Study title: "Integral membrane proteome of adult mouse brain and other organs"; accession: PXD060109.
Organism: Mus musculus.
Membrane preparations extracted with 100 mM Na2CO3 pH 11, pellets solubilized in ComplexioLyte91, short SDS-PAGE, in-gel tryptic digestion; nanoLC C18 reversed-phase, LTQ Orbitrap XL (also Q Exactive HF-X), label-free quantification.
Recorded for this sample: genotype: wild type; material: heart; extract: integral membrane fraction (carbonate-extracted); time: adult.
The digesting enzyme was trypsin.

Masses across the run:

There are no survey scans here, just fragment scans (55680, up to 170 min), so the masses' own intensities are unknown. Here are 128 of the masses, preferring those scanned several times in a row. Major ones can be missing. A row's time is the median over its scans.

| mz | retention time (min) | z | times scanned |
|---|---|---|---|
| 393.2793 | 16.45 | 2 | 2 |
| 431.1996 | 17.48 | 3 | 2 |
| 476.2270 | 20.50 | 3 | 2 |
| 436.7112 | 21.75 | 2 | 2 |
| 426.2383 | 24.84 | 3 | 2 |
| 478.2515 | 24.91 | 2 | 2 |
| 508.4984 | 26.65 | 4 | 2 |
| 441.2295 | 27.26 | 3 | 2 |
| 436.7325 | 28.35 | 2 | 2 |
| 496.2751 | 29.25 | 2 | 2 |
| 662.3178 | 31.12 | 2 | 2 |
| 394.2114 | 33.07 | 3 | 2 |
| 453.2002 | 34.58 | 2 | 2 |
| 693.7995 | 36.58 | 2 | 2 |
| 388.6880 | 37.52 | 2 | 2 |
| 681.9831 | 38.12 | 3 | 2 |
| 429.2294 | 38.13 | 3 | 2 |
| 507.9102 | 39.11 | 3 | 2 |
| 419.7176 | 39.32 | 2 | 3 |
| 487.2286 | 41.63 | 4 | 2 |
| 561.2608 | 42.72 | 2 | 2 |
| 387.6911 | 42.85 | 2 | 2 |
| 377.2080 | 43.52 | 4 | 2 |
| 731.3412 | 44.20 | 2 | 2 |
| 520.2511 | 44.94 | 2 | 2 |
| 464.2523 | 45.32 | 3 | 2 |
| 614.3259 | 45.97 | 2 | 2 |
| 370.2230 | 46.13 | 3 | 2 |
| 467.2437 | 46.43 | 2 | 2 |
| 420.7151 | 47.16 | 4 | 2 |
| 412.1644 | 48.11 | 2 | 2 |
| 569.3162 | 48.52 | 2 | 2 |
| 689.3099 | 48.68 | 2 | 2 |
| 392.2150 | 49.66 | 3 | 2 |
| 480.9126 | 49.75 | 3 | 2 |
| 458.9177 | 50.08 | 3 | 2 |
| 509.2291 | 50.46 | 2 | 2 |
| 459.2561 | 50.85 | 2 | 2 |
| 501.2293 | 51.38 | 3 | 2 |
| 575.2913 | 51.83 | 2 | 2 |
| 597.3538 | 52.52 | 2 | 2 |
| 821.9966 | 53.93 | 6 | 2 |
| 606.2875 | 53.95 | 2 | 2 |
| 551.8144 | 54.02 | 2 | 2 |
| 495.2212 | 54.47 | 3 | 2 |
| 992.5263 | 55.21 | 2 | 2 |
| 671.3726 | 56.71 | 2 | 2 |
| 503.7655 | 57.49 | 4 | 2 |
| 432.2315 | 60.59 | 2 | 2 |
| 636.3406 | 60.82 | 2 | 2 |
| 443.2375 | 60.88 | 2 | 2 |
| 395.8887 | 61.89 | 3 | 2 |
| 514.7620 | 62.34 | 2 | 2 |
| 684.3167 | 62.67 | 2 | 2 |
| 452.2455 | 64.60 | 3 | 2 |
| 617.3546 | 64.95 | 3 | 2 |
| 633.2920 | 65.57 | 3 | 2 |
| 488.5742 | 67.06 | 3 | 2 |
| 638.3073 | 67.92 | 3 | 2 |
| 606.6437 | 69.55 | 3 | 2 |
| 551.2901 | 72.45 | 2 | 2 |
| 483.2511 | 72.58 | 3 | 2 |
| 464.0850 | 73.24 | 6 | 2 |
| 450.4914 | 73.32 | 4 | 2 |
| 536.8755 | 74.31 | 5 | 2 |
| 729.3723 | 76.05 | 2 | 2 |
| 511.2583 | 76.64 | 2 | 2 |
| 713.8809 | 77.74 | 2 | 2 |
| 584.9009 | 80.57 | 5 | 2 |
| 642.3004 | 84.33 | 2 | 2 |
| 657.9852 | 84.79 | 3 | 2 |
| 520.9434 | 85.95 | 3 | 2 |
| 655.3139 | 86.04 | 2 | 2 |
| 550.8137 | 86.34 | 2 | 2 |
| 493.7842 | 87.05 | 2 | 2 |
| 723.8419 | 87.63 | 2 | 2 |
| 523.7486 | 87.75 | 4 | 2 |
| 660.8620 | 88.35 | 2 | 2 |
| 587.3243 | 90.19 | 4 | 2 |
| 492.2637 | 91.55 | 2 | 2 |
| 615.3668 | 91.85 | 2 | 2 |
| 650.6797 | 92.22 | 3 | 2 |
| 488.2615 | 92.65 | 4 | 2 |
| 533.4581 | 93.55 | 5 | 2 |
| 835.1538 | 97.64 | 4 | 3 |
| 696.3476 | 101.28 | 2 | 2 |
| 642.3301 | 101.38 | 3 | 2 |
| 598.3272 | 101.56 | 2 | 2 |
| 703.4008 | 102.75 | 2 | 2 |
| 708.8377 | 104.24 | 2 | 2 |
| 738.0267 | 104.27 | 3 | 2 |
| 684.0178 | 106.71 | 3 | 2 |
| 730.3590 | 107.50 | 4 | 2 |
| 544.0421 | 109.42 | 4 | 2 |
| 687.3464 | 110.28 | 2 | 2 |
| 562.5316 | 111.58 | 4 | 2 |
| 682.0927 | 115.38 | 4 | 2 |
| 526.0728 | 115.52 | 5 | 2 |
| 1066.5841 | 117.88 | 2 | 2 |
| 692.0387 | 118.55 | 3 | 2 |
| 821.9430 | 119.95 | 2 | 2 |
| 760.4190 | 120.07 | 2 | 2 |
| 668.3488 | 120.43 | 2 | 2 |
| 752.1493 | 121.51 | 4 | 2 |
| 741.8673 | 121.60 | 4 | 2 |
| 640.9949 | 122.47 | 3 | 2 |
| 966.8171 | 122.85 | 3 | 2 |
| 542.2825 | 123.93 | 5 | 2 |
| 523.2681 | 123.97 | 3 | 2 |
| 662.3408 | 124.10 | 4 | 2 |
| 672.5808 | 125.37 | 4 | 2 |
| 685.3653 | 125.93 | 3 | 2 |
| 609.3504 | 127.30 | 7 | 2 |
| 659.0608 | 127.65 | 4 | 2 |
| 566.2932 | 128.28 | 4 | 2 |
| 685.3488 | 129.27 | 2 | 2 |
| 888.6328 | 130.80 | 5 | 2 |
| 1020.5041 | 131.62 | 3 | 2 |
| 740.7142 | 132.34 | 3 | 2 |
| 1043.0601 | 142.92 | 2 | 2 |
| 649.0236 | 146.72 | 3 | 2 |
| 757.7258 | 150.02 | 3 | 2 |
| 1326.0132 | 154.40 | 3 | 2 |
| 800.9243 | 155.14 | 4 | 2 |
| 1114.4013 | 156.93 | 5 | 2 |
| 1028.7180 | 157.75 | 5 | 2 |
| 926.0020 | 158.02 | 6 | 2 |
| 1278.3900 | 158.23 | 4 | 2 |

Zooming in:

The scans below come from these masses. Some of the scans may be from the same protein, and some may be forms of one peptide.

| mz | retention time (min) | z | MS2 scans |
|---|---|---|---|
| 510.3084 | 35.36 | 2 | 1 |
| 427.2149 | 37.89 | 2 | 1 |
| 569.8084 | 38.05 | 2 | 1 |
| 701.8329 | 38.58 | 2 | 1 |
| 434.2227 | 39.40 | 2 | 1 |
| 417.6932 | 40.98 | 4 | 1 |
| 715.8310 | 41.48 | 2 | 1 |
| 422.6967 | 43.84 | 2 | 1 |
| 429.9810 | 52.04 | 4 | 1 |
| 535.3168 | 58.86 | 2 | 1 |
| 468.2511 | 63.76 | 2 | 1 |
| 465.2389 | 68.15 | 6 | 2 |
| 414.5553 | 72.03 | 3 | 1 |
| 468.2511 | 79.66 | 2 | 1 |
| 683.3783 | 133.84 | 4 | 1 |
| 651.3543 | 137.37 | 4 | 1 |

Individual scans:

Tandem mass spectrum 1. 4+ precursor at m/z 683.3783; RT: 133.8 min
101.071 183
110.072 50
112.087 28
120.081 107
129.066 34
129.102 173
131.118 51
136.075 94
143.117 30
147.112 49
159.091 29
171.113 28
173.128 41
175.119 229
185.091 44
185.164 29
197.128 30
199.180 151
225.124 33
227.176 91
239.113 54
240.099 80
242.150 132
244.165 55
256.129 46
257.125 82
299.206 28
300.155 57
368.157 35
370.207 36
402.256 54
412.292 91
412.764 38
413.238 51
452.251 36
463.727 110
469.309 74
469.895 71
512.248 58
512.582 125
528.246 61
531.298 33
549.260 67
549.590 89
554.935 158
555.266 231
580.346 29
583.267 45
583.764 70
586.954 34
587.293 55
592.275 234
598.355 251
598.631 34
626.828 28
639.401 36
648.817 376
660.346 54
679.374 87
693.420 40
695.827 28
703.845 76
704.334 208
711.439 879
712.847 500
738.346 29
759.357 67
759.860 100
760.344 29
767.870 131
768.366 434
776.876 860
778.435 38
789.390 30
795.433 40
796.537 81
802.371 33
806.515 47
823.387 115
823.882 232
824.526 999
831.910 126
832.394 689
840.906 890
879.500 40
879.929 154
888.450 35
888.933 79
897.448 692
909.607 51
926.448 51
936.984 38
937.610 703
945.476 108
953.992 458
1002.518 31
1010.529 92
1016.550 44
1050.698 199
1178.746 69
Call: KGLLGELILLQQQIQEHEEEARR (confidence 99%)
Source protein: Isoform 2 of Dynamin-like GTPase OPA1, mitochondrial (Opa1, P58281-2)
Peaks accounted for: 824.526 [b8] | 840.906 [y13++] | 711.439 [b7] | 776.876 [y12++] | 937.610 [b9] | 897.448 [y14++] | 832.394 [y13-NH3++] | 712.847 [y11++] | 953.992 [y15++] | 768.366 [y12-NH3++] | 648.817 [y10++] | 598.355 [b6] | 592.275 [y9++] | 175.119 [y1] | 704.334 [y11-NH3++] | 1050.698 [b10] | 101.071 [imm. Q] | 199.180 [LL-CO internal] | 242.150 [LQ internal] | 767.870 [y12-H2O++] | 831.910 [y13-H2O++] | 463.727 [y7++] | 945.476 [y15-NH3++] | 1010.529 [y16++] | 227.176 [LL internal] | 412.292 [b4] | 257.125 [QQ internal] | 888.933 [y14-NH3++] | 703.845 [y11-H2O++] | 469.309 [b5] | 583.764 [y9-NH3++] | 1178.746 [b11] | 528.246 [y8++] | 300.155 [LGE internal] | 402.256 [y3] | 660.346 [y5] | 909.607 [a9] | 413.238 [LLGE internal] | 926.448 [y7] | 110.072 [imm. H] | 806.515 [b8-H2O] | 583.267 [y9-H2O++] | 693.420 [b7-H2O] | 412.764 [b8++] | 370.207 [LQQ internal] | 888.450 [y14-H2O++] | 598.631 [y14+++] | 531.298 [y4] | 143.117 [GL-CO internal] | 789.390 [y6] | 580.346 [b6-H2O] | 171.113 [GL internal] | 299.206 [b3] | 112.087 [imm. R-NH3]

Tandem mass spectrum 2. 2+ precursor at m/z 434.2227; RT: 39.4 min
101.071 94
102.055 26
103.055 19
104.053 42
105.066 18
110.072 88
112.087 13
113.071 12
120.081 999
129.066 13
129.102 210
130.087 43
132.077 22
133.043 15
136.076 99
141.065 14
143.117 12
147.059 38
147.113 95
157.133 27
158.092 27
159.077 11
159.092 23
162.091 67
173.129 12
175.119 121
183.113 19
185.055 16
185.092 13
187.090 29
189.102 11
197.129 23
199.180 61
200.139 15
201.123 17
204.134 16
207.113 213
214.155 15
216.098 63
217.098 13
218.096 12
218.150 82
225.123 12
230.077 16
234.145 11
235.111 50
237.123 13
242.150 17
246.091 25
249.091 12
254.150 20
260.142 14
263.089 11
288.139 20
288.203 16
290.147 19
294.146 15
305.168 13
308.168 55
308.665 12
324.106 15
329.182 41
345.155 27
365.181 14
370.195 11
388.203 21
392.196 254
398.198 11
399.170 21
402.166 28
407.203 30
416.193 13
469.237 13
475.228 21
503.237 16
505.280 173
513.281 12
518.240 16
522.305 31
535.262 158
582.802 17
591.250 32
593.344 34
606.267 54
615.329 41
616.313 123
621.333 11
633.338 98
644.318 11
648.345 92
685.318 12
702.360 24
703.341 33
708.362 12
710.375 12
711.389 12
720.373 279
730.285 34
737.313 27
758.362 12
Call: FSQIC(+71.04)AK (confidence 90%)
Source protein: ATP synthase F(1) complex subunit epsilon, mitochondrial (Atp5f1e, P56382)
Peaks accounted for: 120.081 [imm. F] | 720.373 [y6] | 392.196 [y3] | 207.113 [a2] | 129.102 [y1-H2O] | 505.280 [y4] | 616.313 [y5-NH3] | 633.338 [y5] | 147.113 [y1] | 101.071 [imm. Q] | 218.150 [y2] | 216.098 [SQ internal] | 235.111 [b2] | 130.087 [y1-NH3] | 329.182 [SQI internal] | 703.341 [y6-NH3] | 345.155 [b3-H2O] | 246.091 [C(+71.04)A internal] | 702.360 [y6-H2O] | 288.139 [IC(+71.04) internal] | 242.150 [QI internal] | 201.123 [y2-NH3] | 200.139 [y2-H2O] | 214.155 [QI-CO internal] | 260.142 [IC(+71.04)-CO internal] | 217.098 [b2-H2O] | 416.193 [QIC(+71.04) internal] | 218.096 [C(+71.04)A-CO internal]

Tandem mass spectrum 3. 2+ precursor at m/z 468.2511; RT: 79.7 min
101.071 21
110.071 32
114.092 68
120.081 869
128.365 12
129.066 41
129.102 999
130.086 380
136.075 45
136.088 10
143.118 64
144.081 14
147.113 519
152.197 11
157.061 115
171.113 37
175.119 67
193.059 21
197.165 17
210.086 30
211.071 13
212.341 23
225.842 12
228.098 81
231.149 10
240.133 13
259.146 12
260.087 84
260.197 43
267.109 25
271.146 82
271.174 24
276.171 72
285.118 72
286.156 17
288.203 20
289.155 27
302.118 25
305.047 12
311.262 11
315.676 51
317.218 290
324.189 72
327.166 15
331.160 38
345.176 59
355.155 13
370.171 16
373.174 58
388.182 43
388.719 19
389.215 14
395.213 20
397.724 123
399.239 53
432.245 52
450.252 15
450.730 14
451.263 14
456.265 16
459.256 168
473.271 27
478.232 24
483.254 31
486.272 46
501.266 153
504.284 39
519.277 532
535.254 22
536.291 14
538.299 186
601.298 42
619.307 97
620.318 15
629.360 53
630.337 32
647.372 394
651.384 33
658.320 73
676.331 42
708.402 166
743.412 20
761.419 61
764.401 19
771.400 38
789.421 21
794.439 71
Call: (+27.99)-QAGLSYIR (confidence 35%)
Source protein: ATP synthase F(1) complex subunit epsilon, mitochondrial (Atp5f1e, P56382), if the peptide is right
Peaks accounted for: 538.299 [y4] | 708.402 [y6] | 157.061 [b1] | 228.098 [b2] | 285.118 [b3] | 175.119 [y1] | 136.075 [imm. Y] | 129.066 [a1] | 651.384 [y5] | 210.086 [b2-H2O] | 267.109 [b3-H2O] | 271.174 [y2-NH3] | 101.071 [imm. Q] | 288.203 [y2] | 451.263 [y3] | 211.071 [b2-NH3]

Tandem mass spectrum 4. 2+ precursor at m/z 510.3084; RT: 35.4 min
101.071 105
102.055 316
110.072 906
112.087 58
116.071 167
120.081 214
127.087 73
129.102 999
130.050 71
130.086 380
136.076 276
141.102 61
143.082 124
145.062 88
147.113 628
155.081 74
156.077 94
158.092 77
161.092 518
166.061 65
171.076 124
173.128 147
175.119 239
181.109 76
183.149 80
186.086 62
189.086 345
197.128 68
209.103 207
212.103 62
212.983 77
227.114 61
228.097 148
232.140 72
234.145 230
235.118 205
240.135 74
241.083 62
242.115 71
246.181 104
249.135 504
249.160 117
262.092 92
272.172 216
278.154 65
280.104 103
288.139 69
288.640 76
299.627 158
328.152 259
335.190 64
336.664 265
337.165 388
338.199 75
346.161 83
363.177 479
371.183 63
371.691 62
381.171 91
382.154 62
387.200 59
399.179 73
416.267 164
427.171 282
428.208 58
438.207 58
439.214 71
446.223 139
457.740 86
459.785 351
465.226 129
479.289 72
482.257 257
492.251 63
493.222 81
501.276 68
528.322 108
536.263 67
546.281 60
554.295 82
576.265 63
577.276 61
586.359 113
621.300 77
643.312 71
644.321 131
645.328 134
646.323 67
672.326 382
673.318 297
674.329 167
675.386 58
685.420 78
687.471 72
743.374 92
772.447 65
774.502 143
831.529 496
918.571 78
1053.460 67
Call: TSGSSIKIVK (confidence 99%)
Source protein: ATP synthase F(1) complex subunit epsilon, mitochondrial (Atp5f1e, P56382)
Peaks accounted for: 129.102 [y1-H2O] | 147.113 [y1] | 161.092 [a2] | 831.529 [y8] | 130.086 [y1-NH3] | 459.785 [y9++] | 189.086 [b2] | 416.267 [y8++] | 228.097 [b3-H2O] | 774.502 [y7] | 644.321 [b7-NH3] | 171.076 [b2-H2O] | 246.181 [y2] | 918.571 [y9] | 687.471 [y6]

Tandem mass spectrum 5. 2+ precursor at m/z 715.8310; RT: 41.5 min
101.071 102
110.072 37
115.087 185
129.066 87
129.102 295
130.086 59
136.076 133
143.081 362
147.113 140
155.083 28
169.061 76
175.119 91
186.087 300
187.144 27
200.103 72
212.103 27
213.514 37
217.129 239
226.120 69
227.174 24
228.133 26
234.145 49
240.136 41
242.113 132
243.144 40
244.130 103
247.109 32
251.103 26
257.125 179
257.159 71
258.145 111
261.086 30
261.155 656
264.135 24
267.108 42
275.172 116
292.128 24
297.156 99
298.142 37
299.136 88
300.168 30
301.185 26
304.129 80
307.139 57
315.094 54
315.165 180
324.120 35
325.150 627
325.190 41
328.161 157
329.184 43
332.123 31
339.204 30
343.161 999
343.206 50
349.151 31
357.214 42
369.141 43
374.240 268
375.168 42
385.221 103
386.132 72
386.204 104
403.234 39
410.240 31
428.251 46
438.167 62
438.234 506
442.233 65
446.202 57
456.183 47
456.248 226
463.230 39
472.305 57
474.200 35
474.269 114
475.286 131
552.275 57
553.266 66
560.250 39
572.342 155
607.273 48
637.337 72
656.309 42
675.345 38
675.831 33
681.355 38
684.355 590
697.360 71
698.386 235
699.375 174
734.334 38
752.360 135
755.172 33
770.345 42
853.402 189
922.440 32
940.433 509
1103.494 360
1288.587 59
Call: AAGQYSTS(+27.99)YAQQK (confidence 90%)
Source protein: Isoform 2 of Dynamin-like GTPase OPA1, mitochondrial (Opa1, P58281-2)
Peaks accounted for: 940.433 [y8] | 143.081 [b2] | 1103.494 [y9] | 129.102 [y1-H2O] | 853.402 [y7] | 115.087 [a2] | 257.125 [AGQ internal] | 328.161 [b4] | 147.113 [y1] | 752.360 [y6] | 136.076 [imm. Y] | 275.172 [y2] | 474.269 [y4] | 258.145 [y2-NH3] | 386.204 [y3-NH3] | 385.221 [y3-H2O] | 101.071 [imm. Q] | 637.337 [y5] | 200.103 [b3] | 257.159 [y2-H2O] | 130.086 [y1-NH3] | 1288.587 [y11] | 607.273 [y10-H2O++] | 403.234 [y3] | 560.250 [b6-H2O] | 734.334 [y6-H2O] | 474.200 [b5-NH3] | 922.440 [y8-H2O] | 349.151 [GQY internal] | 300.168 [a4]

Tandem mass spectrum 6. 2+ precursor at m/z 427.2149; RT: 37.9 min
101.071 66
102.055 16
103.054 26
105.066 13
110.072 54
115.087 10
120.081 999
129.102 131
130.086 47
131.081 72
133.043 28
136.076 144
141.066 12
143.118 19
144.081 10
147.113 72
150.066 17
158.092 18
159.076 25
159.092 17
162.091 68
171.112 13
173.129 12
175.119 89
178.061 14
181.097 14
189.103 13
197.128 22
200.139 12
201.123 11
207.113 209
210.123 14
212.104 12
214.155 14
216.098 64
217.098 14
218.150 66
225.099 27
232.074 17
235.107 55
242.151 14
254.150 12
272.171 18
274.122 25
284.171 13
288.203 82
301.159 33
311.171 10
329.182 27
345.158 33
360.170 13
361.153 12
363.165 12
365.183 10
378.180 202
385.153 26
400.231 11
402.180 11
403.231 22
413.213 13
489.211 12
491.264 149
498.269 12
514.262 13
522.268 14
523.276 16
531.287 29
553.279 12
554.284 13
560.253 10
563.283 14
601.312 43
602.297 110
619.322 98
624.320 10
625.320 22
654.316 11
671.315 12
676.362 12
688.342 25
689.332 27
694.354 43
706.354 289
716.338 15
Against scan 2, this peptide measures about 14.02 Da lighter. Shared peaks include scan 2's b2, y1 and y2. Shifted by that mass: scan 2's y3 to 378.180, y4 to 491.264, y5 to 619.322, y6 to 706.354.
Call: FSQIC(+57.02)AK (confidence 99%)
Source protein: ATP synthase F(1) complex subunit epsilon, mitochondrial (Atp5f1e, P56382)
Peaks accounted for: 120.081 [imm. F] | 706.354 [y6] | 207.113 [a2] | 378.180 [y3] | 491.264 [y4] | 129.102 [y1-H2O] | 602.297 [y5-NH3] | 619.322 [y5] | 147.113 [y1] | 101.071 [imm. Q] | 218.150 [y2] | 216.098 [SQ internal] | 235.107 [b2] | 130.086 [y1-NH3] | 345.158 [b3-H2O] | 133.043 [imm. C(cam)] | 689.332 [y6-NH3] | 329.182 [SQI internal] | 688.342 [y6-H2O] | 274.122 [IC(+57.02) internal] | 232.074 [C(+57.02)A internal] | 214.155 [QI-CO internal] | 242.151 [QI internal] | 217.098 [b2-H2O] | 360.170 [y3-H2O] | 489.211 [SQIC(+57.02) internal] | 200.139 [y2-H2O] | 363.165 [b3] | 361.153 [y3-NH3] | 201.123 [y2-NH3] | 402.180 [QIC(+57.02) internal] | 311.171 [SQI-H2O internal]

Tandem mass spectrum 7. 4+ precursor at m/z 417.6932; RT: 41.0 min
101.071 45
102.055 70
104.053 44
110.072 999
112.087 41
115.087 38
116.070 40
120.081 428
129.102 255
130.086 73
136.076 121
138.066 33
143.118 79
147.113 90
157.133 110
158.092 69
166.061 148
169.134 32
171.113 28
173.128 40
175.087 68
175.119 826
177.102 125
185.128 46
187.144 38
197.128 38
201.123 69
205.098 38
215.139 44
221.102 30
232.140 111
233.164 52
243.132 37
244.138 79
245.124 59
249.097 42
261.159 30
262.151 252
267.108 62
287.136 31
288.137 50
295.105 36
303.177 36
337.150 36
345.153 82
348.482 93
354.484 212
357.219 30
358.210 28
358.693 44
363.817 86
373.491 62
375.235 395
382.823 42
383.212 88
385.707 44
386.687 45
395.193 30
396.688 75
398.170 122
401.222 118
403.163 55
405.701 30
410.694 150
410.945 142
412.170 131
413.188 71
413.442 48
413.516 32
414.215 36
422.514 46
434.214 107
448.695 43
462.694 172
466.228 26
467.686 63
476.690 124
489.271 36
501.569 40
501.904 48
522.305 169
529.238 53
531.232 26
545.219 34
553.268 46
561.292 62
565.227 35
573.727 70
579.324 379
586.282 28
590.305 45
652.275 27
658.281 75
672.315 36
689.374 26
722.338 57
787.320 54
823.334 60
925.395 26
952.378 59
Call: (+27.99)-HEERQDEHGFISR (confidence 75%)
Source protein: Alpha-crystallin B chain (Cryab, P23927), if the peptide is right
Peaks accounted for: 110.072 [imm. H] | 175.119 [y1] | 120.081 [imm. F] | 375.235 [y3] | 579.324 [y5] | 262.151 [y2] | 522.305 [y4] | 166.061 [b1] | 412.170 [b6++] | 177.102 [GF-CO internal] | 476.690 [b7++] | 363.817 [b8+++] | 244.138 [y2-H2O] | 413.188 [p-H2O++++] | 573.727 [b9++] | 102.055 [imm. E] | 201.123 [IS internal] | 158.092 [y1-NH3] | 467.686 [b7-H2O++] | 267.108 [a2] | 823.334 [b6] | 245.124 [y2-NH3] | 952.378 [b7] | 403.163 [b6-H2O++] | 529.238 [ERQD internal] | 233.164 [FI-CO internal] | 501.904 [y12+++ 13C] | 413.442 [p-NH3++++] | 101.071 [imm. Q] | 358.693 [y6++] | 382.823 [b9+++] | 112.087 [imm. R-NH3] | 501.569 [y12+++] | 173.128 [IS-CO internal] | 205.098 [GF internal] | 295.105 [b2] | 414.215 [y7-H2O++] | 565.227 [b9-NH3++] | 545.219 [b8++] | 138.066 [a1] | 261.159 [FI internal] | 357.219 [y3-H2O] | 358.210 [y3-NH3]

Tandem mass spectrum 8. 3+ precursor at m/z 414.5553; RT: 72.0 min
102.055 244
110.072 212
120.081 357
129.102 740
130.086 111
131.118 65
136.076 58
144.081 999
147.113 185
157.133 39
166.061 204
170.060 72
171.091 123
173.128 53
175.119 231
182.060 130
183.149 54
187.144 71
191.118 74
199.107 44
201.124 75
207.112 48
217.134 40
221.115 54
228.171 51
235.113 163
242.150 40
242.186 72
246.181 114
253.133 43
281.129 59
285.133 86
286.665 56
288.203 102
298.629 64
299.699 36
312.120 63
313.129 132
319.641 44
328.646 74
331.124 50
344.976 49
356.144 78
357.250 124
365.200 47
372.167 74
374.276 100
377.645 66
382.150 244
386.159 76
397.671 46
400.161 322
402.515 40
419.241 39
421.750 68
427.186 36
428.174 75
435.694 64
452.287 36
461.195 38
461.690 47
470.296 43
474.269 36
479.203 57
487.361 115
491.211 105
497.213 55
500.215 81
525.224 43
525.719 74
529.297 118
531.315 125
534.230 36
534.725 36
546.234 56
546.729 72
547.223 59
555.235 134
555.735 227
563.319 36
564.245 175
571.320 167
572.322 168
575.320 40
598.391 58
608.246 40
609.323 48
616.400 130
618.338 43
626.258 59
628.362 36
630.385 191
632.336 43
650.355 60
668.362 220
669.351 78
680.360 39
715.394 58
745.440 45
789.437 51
Call: (+27.99)-HFSPEELKVK (confidence 85%)
Source protein: Alpha-crystallin B chain (Cryab, P23927)
Peaks accounted for: 129.102 [y1-H2O] | 120.081 [imm. F] | 400.161 [b3] | 382.150 [b3-H2O] | 102.055 [imm. E] | 110.072 [imm. H] | 166.061 [b1] | 147.113 [y1] | 313.129 [b2] | 616.400 [y5] | 357.250 [y3-NH3] | 487.361 [y4] | 246.181 [y2] | 130.086 [y1-NH3] | 374.276 [y3] | 285.133 [a2] | 356.144 [PEE internal] | 372.167 [a3] | 421.750 [y7++] | 626.258 [b5] | 598.391 [y5-H2O] | 479.203 [b4-H2O] | 497.213 [b4] | 228.171 [y2-H2O] | 745.440 [y6] | 470.296 [ELKV internal] | 608.246 [b5-H2O] | 299.699 [y5-H2O++]

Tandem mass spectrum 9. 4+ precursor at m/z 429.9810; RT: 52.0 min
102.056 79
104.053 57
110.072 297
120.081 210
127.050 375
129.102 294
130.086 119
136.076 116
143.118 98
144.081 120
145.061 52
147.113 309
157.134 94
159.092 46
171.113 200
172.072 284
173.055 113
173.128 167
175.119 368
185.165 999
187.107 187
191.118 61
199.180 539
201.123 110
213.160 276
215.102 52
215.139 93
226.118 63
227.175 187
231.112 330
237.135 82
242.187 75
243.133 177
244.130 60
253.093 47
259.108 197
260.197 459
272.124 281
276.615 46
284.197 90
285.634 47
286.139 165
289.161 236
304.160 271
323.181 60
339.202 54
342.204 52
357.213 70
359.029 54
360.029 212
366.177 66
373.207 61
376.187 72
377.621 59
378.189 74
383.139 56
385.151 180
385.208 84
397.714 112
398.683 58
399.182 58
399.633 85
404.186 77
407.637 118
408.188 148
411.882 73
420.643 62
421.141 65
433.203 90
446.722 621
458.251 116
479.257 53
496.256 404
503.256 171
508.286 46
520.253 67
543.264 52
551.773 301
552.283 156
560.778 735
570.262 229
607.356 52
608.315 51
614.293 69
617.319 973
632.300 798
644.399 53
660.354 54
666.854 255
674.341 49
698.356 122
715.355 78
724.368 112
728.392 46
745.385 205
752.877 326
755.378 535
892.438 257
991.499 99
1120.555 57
Call: VLGDVIEVHGKHEER (confidence 99%)
Source protein: Alpha-crystallin B chain (Cryab, P23927)
Peaks accounted for: 185.165 [a2] | 617.319 [y10++] | 560.778 [y9++] | 446.722 [y7++] | 755.378 [y6] | 496.256 [y8++] | 175.119 [y1] | 752.877 [y13++] | 551.773 [y9-H2O++] | 110.072 [imm. H] | 272.124 [GDV internal] | 213.160 [b2] | 304.160 [y2] | 892.438 [y7] | 666.854 [y11++] | 570.262 [y4] | 171.113 [LG internal] | 187.107 [DV-CO internal] | 243.133 [IE internal] | 286.139 [LGD internal] | 698.356 [y5] | 173.055 [GD internal] | 724.368 [y12++] | 991.499 [y8] | 143.118 [LG-CO internal] | 215.139 [IE-CO internal] | 433.203 [y3] | 385.208 [b4] | 237.135 [VH internal] | 102.056 [imm. E] | 715.355 [y12-H2O++] | 242.187 [a3] | 378.189 [y6++] | 411.882 [y10+++] | 357.213 [a4] | 366.177 [EVH internal] | 323.181 [HGK internal] | 1120.555 [y9] | 479.257 [IEVH internal] | 145.061 [GD-CO internal] | 215.102 [DV internal] | 342.204 [VIE internal] | 608.315 [y10-H2O++] | 285.634 [y4++]

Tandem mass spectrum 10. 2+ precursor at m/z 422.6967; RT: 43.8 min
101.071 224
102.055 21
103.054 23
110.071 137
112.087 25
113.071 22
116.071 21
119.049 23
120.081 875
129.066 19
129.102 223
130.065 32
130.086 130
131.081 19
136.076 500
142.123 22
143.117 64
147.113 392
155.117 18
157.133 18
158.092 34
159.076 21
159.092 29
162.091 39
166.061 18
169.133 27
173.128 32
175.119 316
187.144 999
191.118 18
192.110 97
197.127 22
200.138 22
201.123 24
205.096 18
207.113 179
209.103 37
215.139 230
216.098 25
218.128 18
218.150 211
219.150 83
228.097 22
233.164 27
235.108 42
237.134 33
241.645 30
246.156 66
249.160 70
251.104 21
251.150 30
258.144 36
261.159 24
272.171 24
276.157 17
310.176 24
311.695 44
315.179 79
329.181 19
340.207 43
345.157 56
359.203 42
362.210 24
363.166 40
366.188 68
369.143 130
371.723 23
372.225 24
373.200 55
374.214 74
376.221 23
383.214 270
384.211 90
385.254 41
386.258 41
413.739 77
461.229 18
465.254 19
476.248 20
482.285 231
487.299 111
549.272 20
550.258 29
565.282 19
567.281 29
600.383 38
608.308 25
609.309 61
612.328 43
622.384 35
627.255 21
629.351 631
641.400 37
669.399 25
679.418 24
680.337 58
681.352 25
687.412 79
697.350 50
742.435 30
Against scan 6, this peptide measures about 9.04 Da lighter. Recurring here: that scan's b2, b3, y1 and y2. Moved by the same mass: scan 6's y3 to 369.143.
Call: FSQIC(+47.98)AK (confidence 60%)
Source protein: ATP synthase F(1) complex subunit epsilon, mitochondrial (Atp5f1e, P56382), if the peptide is right
Peaks accounted for: 120.081 [imm. F] | 147.113 [y1] | 101.071 [imm. Q] | 129.102 [y1-H2O] | 218.150 [y2] | 207.113 [a2] | 130.086 [y1-NH3] | 369.143 [y3] | 345.157 [b3-H2O] | 235.108 [b2] | 363.166 [b3] | 201.123 [y2-NH3] | 200.138 [y2-H2O] | 476.248 [b4] | 329.181 [SQI internal]

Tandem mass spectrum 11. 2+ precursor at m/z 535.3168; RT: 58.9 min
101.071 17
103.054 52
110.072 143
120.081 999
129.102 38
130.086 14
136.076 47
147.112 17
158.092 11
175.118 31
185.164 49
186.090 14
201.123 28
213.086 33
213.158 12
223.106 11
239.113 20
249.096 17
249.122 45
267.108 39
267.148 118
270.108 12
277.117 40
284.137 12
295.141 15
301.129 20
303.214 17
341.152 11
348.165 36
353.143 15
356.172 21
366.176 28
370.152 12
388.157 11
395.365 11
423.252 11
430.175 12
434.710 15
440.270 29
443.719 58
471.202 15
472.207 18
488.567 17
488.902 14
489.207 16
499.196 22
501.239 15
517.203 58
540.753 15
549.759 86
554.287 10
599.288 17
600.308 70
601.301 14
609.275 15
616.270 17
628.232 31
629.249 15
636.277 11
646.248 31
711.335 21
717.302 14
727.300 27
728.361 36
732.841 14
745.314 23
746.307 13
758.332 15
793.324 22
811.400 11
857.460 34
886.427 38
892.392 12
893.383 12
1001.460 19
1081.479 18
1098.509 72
Call: no reliable match
A peptide near this m/z would explain some peaks: FFESYHEVPDGTQC(+57.02)HRK [z=4] - 147.112 [y1] | 303.214 [y2] | 440.270 [y3] | 728.361 [y5] | 886.427 [y7] | 1001.460 [y8] | 1098.509 [y9]

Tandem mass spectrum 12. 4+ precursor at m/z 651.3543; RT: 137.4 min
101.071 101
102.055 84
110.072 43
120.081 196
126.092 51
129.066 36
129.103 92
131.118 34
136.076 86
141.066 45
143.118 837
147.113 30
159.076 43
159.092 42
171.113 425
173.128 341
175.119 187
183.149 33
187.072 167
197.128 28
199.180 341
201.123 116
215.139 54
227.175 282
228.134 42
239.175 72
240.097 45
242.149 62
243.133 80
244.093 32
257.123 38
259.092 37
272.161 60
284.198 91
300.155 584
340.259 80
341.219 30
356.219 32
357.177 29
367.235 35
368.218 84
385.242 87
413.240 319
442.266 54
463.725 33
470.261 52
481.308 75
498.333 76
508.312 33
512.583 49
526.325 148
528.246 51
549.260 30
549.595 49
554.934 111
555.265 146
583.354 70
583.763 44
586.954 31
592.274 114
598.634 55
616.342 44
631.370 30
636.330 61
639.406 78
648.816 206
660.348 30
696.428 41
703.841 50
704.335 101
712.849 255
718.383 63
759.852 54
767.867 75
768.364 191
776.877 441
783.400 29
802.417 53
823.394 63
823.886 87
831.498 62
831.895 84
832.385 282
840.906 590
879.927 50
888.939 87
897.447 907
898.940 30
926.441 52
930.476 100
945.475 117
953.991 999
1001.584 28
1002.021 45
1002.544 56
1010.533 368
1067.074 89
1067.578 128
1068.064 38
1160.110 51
Relative to scan 1, this peptide measures about 128.10 Da lighter. Shared peaks include that scan's y10++, y11++, y12++, y13++, y14++, y14+++, y15++ and y16++. Shifted by that mass: that scan's b3 to 171.113 (b2 here), b4 to 284.198 (b3 here), b5 to 341.219 (b4 here), b6 to 470.261 (b5 here), b8 to 696.428 (b7 here).
Call: GLLGELILLQQQIQEHEEEARR (confidence 99%)
Source protein: Isoform 2 of Dynamin-like GTPase OPA1, mitochondrial (Opa1, P58281-2)
Peaks accounted for: 953.991 [y15++] | 897.447 [y14++] | 143.118 [a2] | 840.906 [y13++] | 300.155 [LGE internal] | 776.877 [y12++] | 171.113 [b2] | 1010.533 [y16++] | 199.180 [LL-CO internal] | 413.240 [LLGE internal] | 227.175 [LL internal] | 832.385 [y13-NH3++] | 712.849 [y11++] | 648.816 [y10++] | 768.364 [y12-NH3++] | 175.119 [y1] | 187.072 [GE internal] | 1067.578 [y17++ 13C] | 945.475 [y15-NH3++] | 592.274 [y9++] | 101.071 [imm. Q] | 704.335 [y11-NH3++] | 284.198 [b3] | 1067.074 [y17++] | 888.939 [y14-NH3++] | 831.895 [y13-H2O++] | 102.055 [imm. E] | 340.259 [LIL internal] | 243.133 [EL internal] | 767.867 [y12-H2O++] | 242.149 [LQ internal] | 636.330 [y15+++] | 598.634 [y14+++] | 215.139 [EL-CO internal] | 442.266 [a5] | 926.441 [y7] | 470.261 [b5] | 528.246 [y8++] | 1160.110 [y19++] | 703.841 [y11-H2O++] | 1002.021 [y16-NH3++] | 583.763 [y9-NH3++] | 110.072 [imm. H] | 159.076 [GE-CO internal] | 696.428 [b7] | 257.123 [QQ internal] | 259.092 [EE internal] | 463.725 [y7++] | 356.219 [ELI internal] | 341.219 [b4] | 660.348 [y5]

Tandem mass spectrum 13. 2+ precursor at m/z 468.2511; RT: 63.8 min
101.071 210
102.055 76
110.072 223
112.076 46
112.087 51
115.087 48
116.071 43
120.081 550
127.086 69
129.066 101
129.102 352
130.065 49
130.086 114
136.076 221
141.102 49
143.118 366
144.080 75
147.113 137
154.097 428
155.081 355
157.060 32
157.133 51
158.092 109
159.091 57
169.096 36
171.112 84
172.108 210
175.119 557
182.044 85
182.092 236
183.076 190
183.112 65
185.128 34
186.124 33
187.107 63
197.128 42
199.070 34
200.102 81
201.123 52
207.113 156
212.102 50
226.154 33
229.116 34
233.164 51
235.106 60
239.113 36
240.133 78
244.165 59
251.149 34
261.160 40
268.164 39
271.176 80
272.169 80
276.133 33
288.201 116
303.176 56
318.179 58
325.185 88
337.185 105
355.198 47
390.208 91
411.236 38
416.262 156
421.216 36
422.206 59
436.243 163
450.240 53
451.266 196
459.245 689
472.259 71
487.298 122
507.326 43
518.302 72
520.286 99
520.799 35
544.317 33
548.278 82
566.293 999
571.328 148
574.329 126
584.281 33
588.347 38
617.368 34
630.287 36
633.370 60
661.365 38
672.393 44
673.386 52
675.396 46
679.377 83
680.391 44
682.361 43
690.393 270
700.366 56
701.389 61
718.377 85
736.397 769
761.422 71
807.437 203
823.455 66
Call: QAGLS(+27.99)YIR (confidence 90%)
Source protein: ATP synthase F(1) complex subunit epsilon, mitochondrial (Atp5f1e, P56382)
Peaks accounted for: 566.293 [y4] | 736.397 [y6] | 459.245 [p-H2O++] | 175.119 [y1] | 143.118 [GL-CO internal] | 182.092 [b2-H2O] | 136.076 [imm. Y] | 101.071 [a1] | 172.108 [a2] | 807.437 [y7] | 451.266 [y3] | 183.076 [b2-NH3] | 288.201 [y2] | 158.092 [y1-NH3] | 129.066 [AG internal] | 171.112 [GL internal] | 679.377 [y5] | 548.278 [y4-H2O] | 200.102 [b2] | 271.176 [y2-NH3] | 201.123 [LS(+27.99)-CO internal] | 112.087 [imm. R-NH3] | 661.365 [y5-H2O] | 630.287 [b6-H2O] | 239.113 [b3-H2O] | 229.116 [LS(+27.99) internal]

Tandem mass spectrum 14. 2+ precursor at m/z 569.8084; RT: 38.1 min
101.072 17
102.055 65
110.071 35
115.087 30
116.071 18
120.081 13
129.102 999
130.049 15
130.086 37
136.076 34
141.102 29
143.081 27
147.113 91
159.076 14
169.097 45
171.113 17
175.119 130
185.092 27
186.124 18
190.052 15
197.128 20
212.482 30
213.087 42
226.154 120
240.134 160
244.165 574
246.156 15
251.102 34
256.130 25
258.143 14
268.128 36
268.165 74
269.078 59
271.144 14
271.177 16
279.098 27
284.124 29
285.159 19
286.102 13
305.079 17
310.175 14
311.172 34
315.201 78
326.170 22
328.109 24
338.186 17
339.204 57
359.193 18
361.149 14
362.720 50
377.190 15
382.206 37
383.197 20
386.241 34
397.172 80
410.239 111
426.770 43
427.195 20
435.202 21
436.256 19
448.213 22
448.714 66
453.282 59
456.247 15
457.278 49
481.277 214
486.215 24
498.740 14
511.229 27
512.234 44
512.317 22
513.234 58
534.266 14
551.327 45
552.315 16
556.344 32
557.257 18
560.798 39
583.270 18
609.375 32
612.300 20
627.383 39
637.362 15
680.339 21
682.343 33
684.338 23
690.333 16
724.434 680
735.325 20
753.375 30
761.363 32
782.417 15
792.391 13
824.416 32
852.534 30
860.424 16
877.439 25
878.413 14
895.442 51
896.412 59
Call: (+27.99)-EEKPAVAAAPK (confidence 65%)
Source protein: Alpha-crystallin B chain (Cryab, P23927), if the peptide is right
Peaks accounted for: 129.102 [y1-H2O] | 724.434 [y8] | 244.165 [y2] | 481.277 [PAVAAA internal] | 240.134 [AAP internal] | 226.154 [y2-H2O] | 410.239 [PAVAA internal] | 147.113 [y1] | 397.172 [b3-H2O] | 315.201 [y3] | 268.165 [PAV internal] | 102.055 [imm. E] | 269.078 [b2-H2O] | 339.204 [PAVA internal] | 895.442 [b9] | 362.720 [y8++] | 457.278 [y5] | 512.234 [b4] | 426.770 [y9++] | 560.798 [p-H2O++] | 627.383 [y7] | 130.086 [y1-NH3] | 386.241 [y4] | 311.172 [AAAP internal] | 682.343 [b6] | 824.416 [b8] | 556.344 [y6] | 753.375 [b7] | 852.534 [y9] | 877.439 [b9-H2O] | 583.270 [b5] | 377.190 [b7++] | 130.049 [a1] | 878.413 [b9-NH3]

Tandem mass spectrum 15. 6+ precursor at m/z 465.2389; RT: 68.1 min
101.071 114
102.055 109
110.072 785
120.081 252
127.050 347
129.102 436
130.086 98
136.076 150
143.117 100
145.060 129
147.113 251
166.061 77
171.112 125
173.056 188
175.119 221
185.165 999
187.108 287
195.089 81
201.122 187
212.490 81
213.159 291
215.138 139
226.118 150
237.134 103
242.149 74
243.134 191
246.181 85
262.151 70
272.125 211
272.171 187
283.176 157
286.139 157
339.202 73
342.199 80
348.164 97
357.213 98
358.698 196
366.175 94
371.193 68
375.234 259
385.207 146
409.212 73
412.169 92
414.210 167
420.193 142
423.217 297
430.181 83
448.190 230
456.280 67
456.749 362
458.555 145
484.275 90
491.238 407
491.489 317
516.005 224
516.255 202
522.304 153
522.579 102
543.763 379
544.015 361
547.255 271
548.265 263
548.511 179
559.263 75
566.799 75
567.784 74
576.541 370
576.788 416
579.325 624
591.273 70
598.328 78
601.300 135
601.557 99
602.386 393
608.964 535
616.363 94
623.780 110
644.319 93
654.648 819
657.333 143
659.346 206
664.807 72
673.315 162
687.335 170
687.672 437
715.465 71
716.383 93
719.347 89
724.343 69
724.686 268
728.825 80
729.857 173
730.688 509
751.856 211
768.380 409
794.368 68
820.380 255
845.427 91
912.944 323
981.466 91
Compared with scan 9, the neutral mass is about 1069.49 Da heavier. The peaks in common include that scan's b2, b4 and y1. Shifted by that mass, divided by the ion's charge: scan 9's y4++ to 820.380 (y13++ here), y6++ to 912.944 (y15++ here), y7++ to 981.466 (y16++ here), y10+++ to 768.380 (y19+++ here).
Call: VLGDVIEVHGKHEERQDEHGFISR (confidence 99%)
Source protein: Alpha-crystallin B chain (Cryab, P23927)
Peaks accounted for: 185.165 [a2] | 654.648 [y16+++] | 110.072 [imm. H] | 579.325 [y5] | 608.964 [y15+++] | 730.688 [y18+++] | 687.672 [y17+++] | 768.380 [y19+++] | 912.944 [y15++] | 423.217 [y7++] | 213.159 [b2] | 547.255 [y13+++] | 375.234 [y3] | 820.380 [y13++] | 120.081 [imm. F] | 175.119 [y1] | 272.125 [GDV internal] | 751.856 [y12++] | 358.698 [y6++] | 243.134 [IE internal] | 173.056 [GD internal] | 201.122 [IS internal] | 687.335 [y11++] | 414.210 [y7-H2O++] | 286.139 [LGD internal] | 522.304 [y4] | 385.207 [b4] | 458.555 [y11+++] | 215.138 [IE-CO internal] | 145.060 [GD-CO internal] | 171.112 [LG internal] | 101.071 [imm. Q] | 102.055 [imm. E] | 237.134 [VH internal] | 143.117 [LG-CO internal] | 357.213 [a4] | 348.164 [EVH-H2O internal] | 366.175 [EVH internal] | 716.383 [y6] | 981.466 [y16++] | 845.427 [y7] | 484.275 [b5] | 195.089 [HG internal] | 342.199 [VIE internal] | 262.151 [y2] | 456.280 [a5]

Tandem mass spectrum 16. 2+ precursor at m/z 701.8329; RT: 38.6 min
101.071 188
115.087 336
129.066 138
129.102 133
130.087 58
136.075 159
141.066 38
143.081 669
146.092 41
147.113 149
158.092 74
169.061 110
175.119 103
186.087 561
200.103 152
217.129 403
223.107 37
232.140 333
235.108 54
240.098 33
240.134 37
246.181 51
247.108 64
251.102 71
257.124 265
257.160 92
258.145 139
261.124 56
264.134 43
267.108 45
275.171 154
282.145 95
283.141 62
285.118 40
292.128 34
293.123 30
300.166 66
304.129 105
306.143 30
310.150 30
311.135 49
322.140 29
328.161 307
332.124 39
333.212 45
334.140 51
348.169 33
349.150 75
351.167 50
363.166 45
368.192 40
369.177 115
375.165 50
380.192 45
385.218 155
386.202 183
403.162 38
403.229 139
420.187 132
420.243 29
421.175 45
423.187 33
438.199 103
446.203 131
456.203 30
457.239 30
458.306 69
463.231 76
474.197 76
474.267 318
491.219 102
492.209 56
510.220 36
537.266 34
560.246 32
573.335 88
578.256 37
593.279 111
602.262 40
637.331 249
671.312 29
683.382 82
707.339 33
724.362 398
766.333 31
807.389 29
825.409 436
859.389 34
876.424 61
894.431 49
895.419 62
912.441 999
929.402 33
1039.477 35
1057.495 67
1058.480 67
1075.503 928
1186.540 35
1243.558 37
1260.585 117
Against scan 5, the neutral mass is about 28.00 Da lighter. Recurring here: that scan's b2, b3, b4, y1, y2, y3, y4 and y5. Moved by the same mass: that scan's y6 to 724.362, y7 to 825.409, y8 to 912.441, y9 to 1075.503, y11 to 1260.585.
Call: AAGQYSTSYAQQK (confidence 99%)
Source protein: Isoform 2 of Dynamin-like GTPase OPA1, mitochondrial (Opa1, P58281-2)
Peaks accounted for: 912.441 [y8] | 1075.503 [y9] | 143.081 [b2] | 186.087 [GQ internal] | 825.409 [y7] | 724.362 [y6] | 115.087 [a2] | 474.267 [y4] | 328.161 [b4] | 257.124 [QQ internal] | 637.331 [y5] | 101.071 [imm. Q] | 386.202 [y3-NH3] | 136.075 [imm. Y] | 385.218 [y3-H2O] | 275.171 [y2] | 200.103 [b3] | 147.113 [y1] | 258.145 [y2-NH3] | 403.229 [y3] | 129.066 [AG internal] | 129.102 [y1-H2O] | 420.187 [AGQY internal] | 1260.585 [y11] | 593.279 [y10-H2O++] | 304.129 [SYA-H2O internal] | 491.219 [b5] | 257.160 [y2-H2O] | 463.231 [a5] | 474.197 [b5-NH3] | 349.150 [GQY internal] | 158.092 [GQ-CO internal] | 251.102 [YS internal] | 1057.495 [y9-H2O] | 1058.480 [y9-NH3] | 300.166 [a4] | 895.419 [y8-NH3] | 130.087 [y1-NH3] | 235.108 [YA internal] | 894.431 [y8-H2O] | 311.135 [b4-NH3] | 363.166 [YAQ internal] | 264.134 [QY-CO internal] | 223.107 [YS-CO internal] | 1243.558 [y11-NH3] | 578.256 [b6] | 1186.540 [y10-NH3] | 292.128 [QY internal] | 423.187 [TSYA internal] | 707.339 [y6-NH3] | 929.402 [b9] | 560.246 [b6-H2O] | 766.333 [b8] | 310.150 [b4-H2O] | 457.239 [y4-NH3] | 322.140 [SYA internal]

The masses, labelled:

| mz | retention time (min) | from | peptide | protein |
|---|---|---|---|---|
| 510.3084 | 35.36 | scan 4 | TSGSSIKIVK | Atp5f1e |
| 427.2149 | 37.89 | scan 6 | FSQIC(+57.02)AK | Atp5f1e |
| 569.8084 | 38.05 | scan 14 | (+27.99)-EEKPAVAAAPK (uncertain) | Cryab, if the peptide is right |
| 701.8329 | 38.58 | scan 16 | AAGQYSTSYAQQK | Opa1 |
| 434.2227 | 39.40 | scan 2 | FSQIC(+71.04)AK | Atp5f1e |
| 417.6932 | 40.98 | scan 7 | (+27.99)-HEERQDEHGFISR (uncertain) | Cryab, if the peptide is right |
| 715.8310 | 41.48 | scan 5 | AAGQYSTS(+27.99)YAQQK | Opa1 |
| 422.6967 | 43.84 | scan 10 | FSQIC(+47.98)AK (uncertain) | Atp5f1e, if the peptide is right |
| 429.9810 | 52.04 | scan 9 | VLGDVIEVHGKHEER | Cryab |
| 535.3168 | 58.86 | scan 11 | not assigned | - |
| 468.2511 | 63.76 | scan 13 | QAGLS(+27.99)YIR | Atp5f1e |
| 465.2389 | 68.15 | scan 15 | VLGDVIEVHGKHEERQDEHGFISR | Cryab |
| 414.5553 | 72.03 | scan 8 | (+27.99)-HFSPEELKVK | Cryab |
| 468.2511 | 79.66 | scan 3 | (+27.99)-QAGLSYIR (only a guess) | Atp5f1e, if the peptide is right |
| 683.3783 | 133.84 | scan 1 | KGLLGELILLQQQIQEHEEEARR | Opa1 |
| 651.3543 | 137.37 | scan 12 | GLLGELILLQQQIQEHEEEARR | Opa1 |

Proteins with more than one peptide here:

- Scans 1, 5, 12 and 16: 3 peptides of Isoform 2 of Dynamin-like GTPase OPA1, mitochondrial (Opa1, P58281-2). These scans cover residues 208-243 of its 997 residues.
- Scans 2, 4, 6 and 13: 3 peptides of ATP synthase F(1) complex subunit epsilon, mitochondrial (Atp5f1e, P56382). These scans cover residues 7-21 and 38-47 of its 52 residues. Scans 3 and 10 may belong here too.
- Scans 8, 9 and 15: 3 peptides of Alpha-crystallin B chain (Cryab, P23927). These scans cover residues 83-116 of its 175 residues. Scans 7 and 14 may belong here too.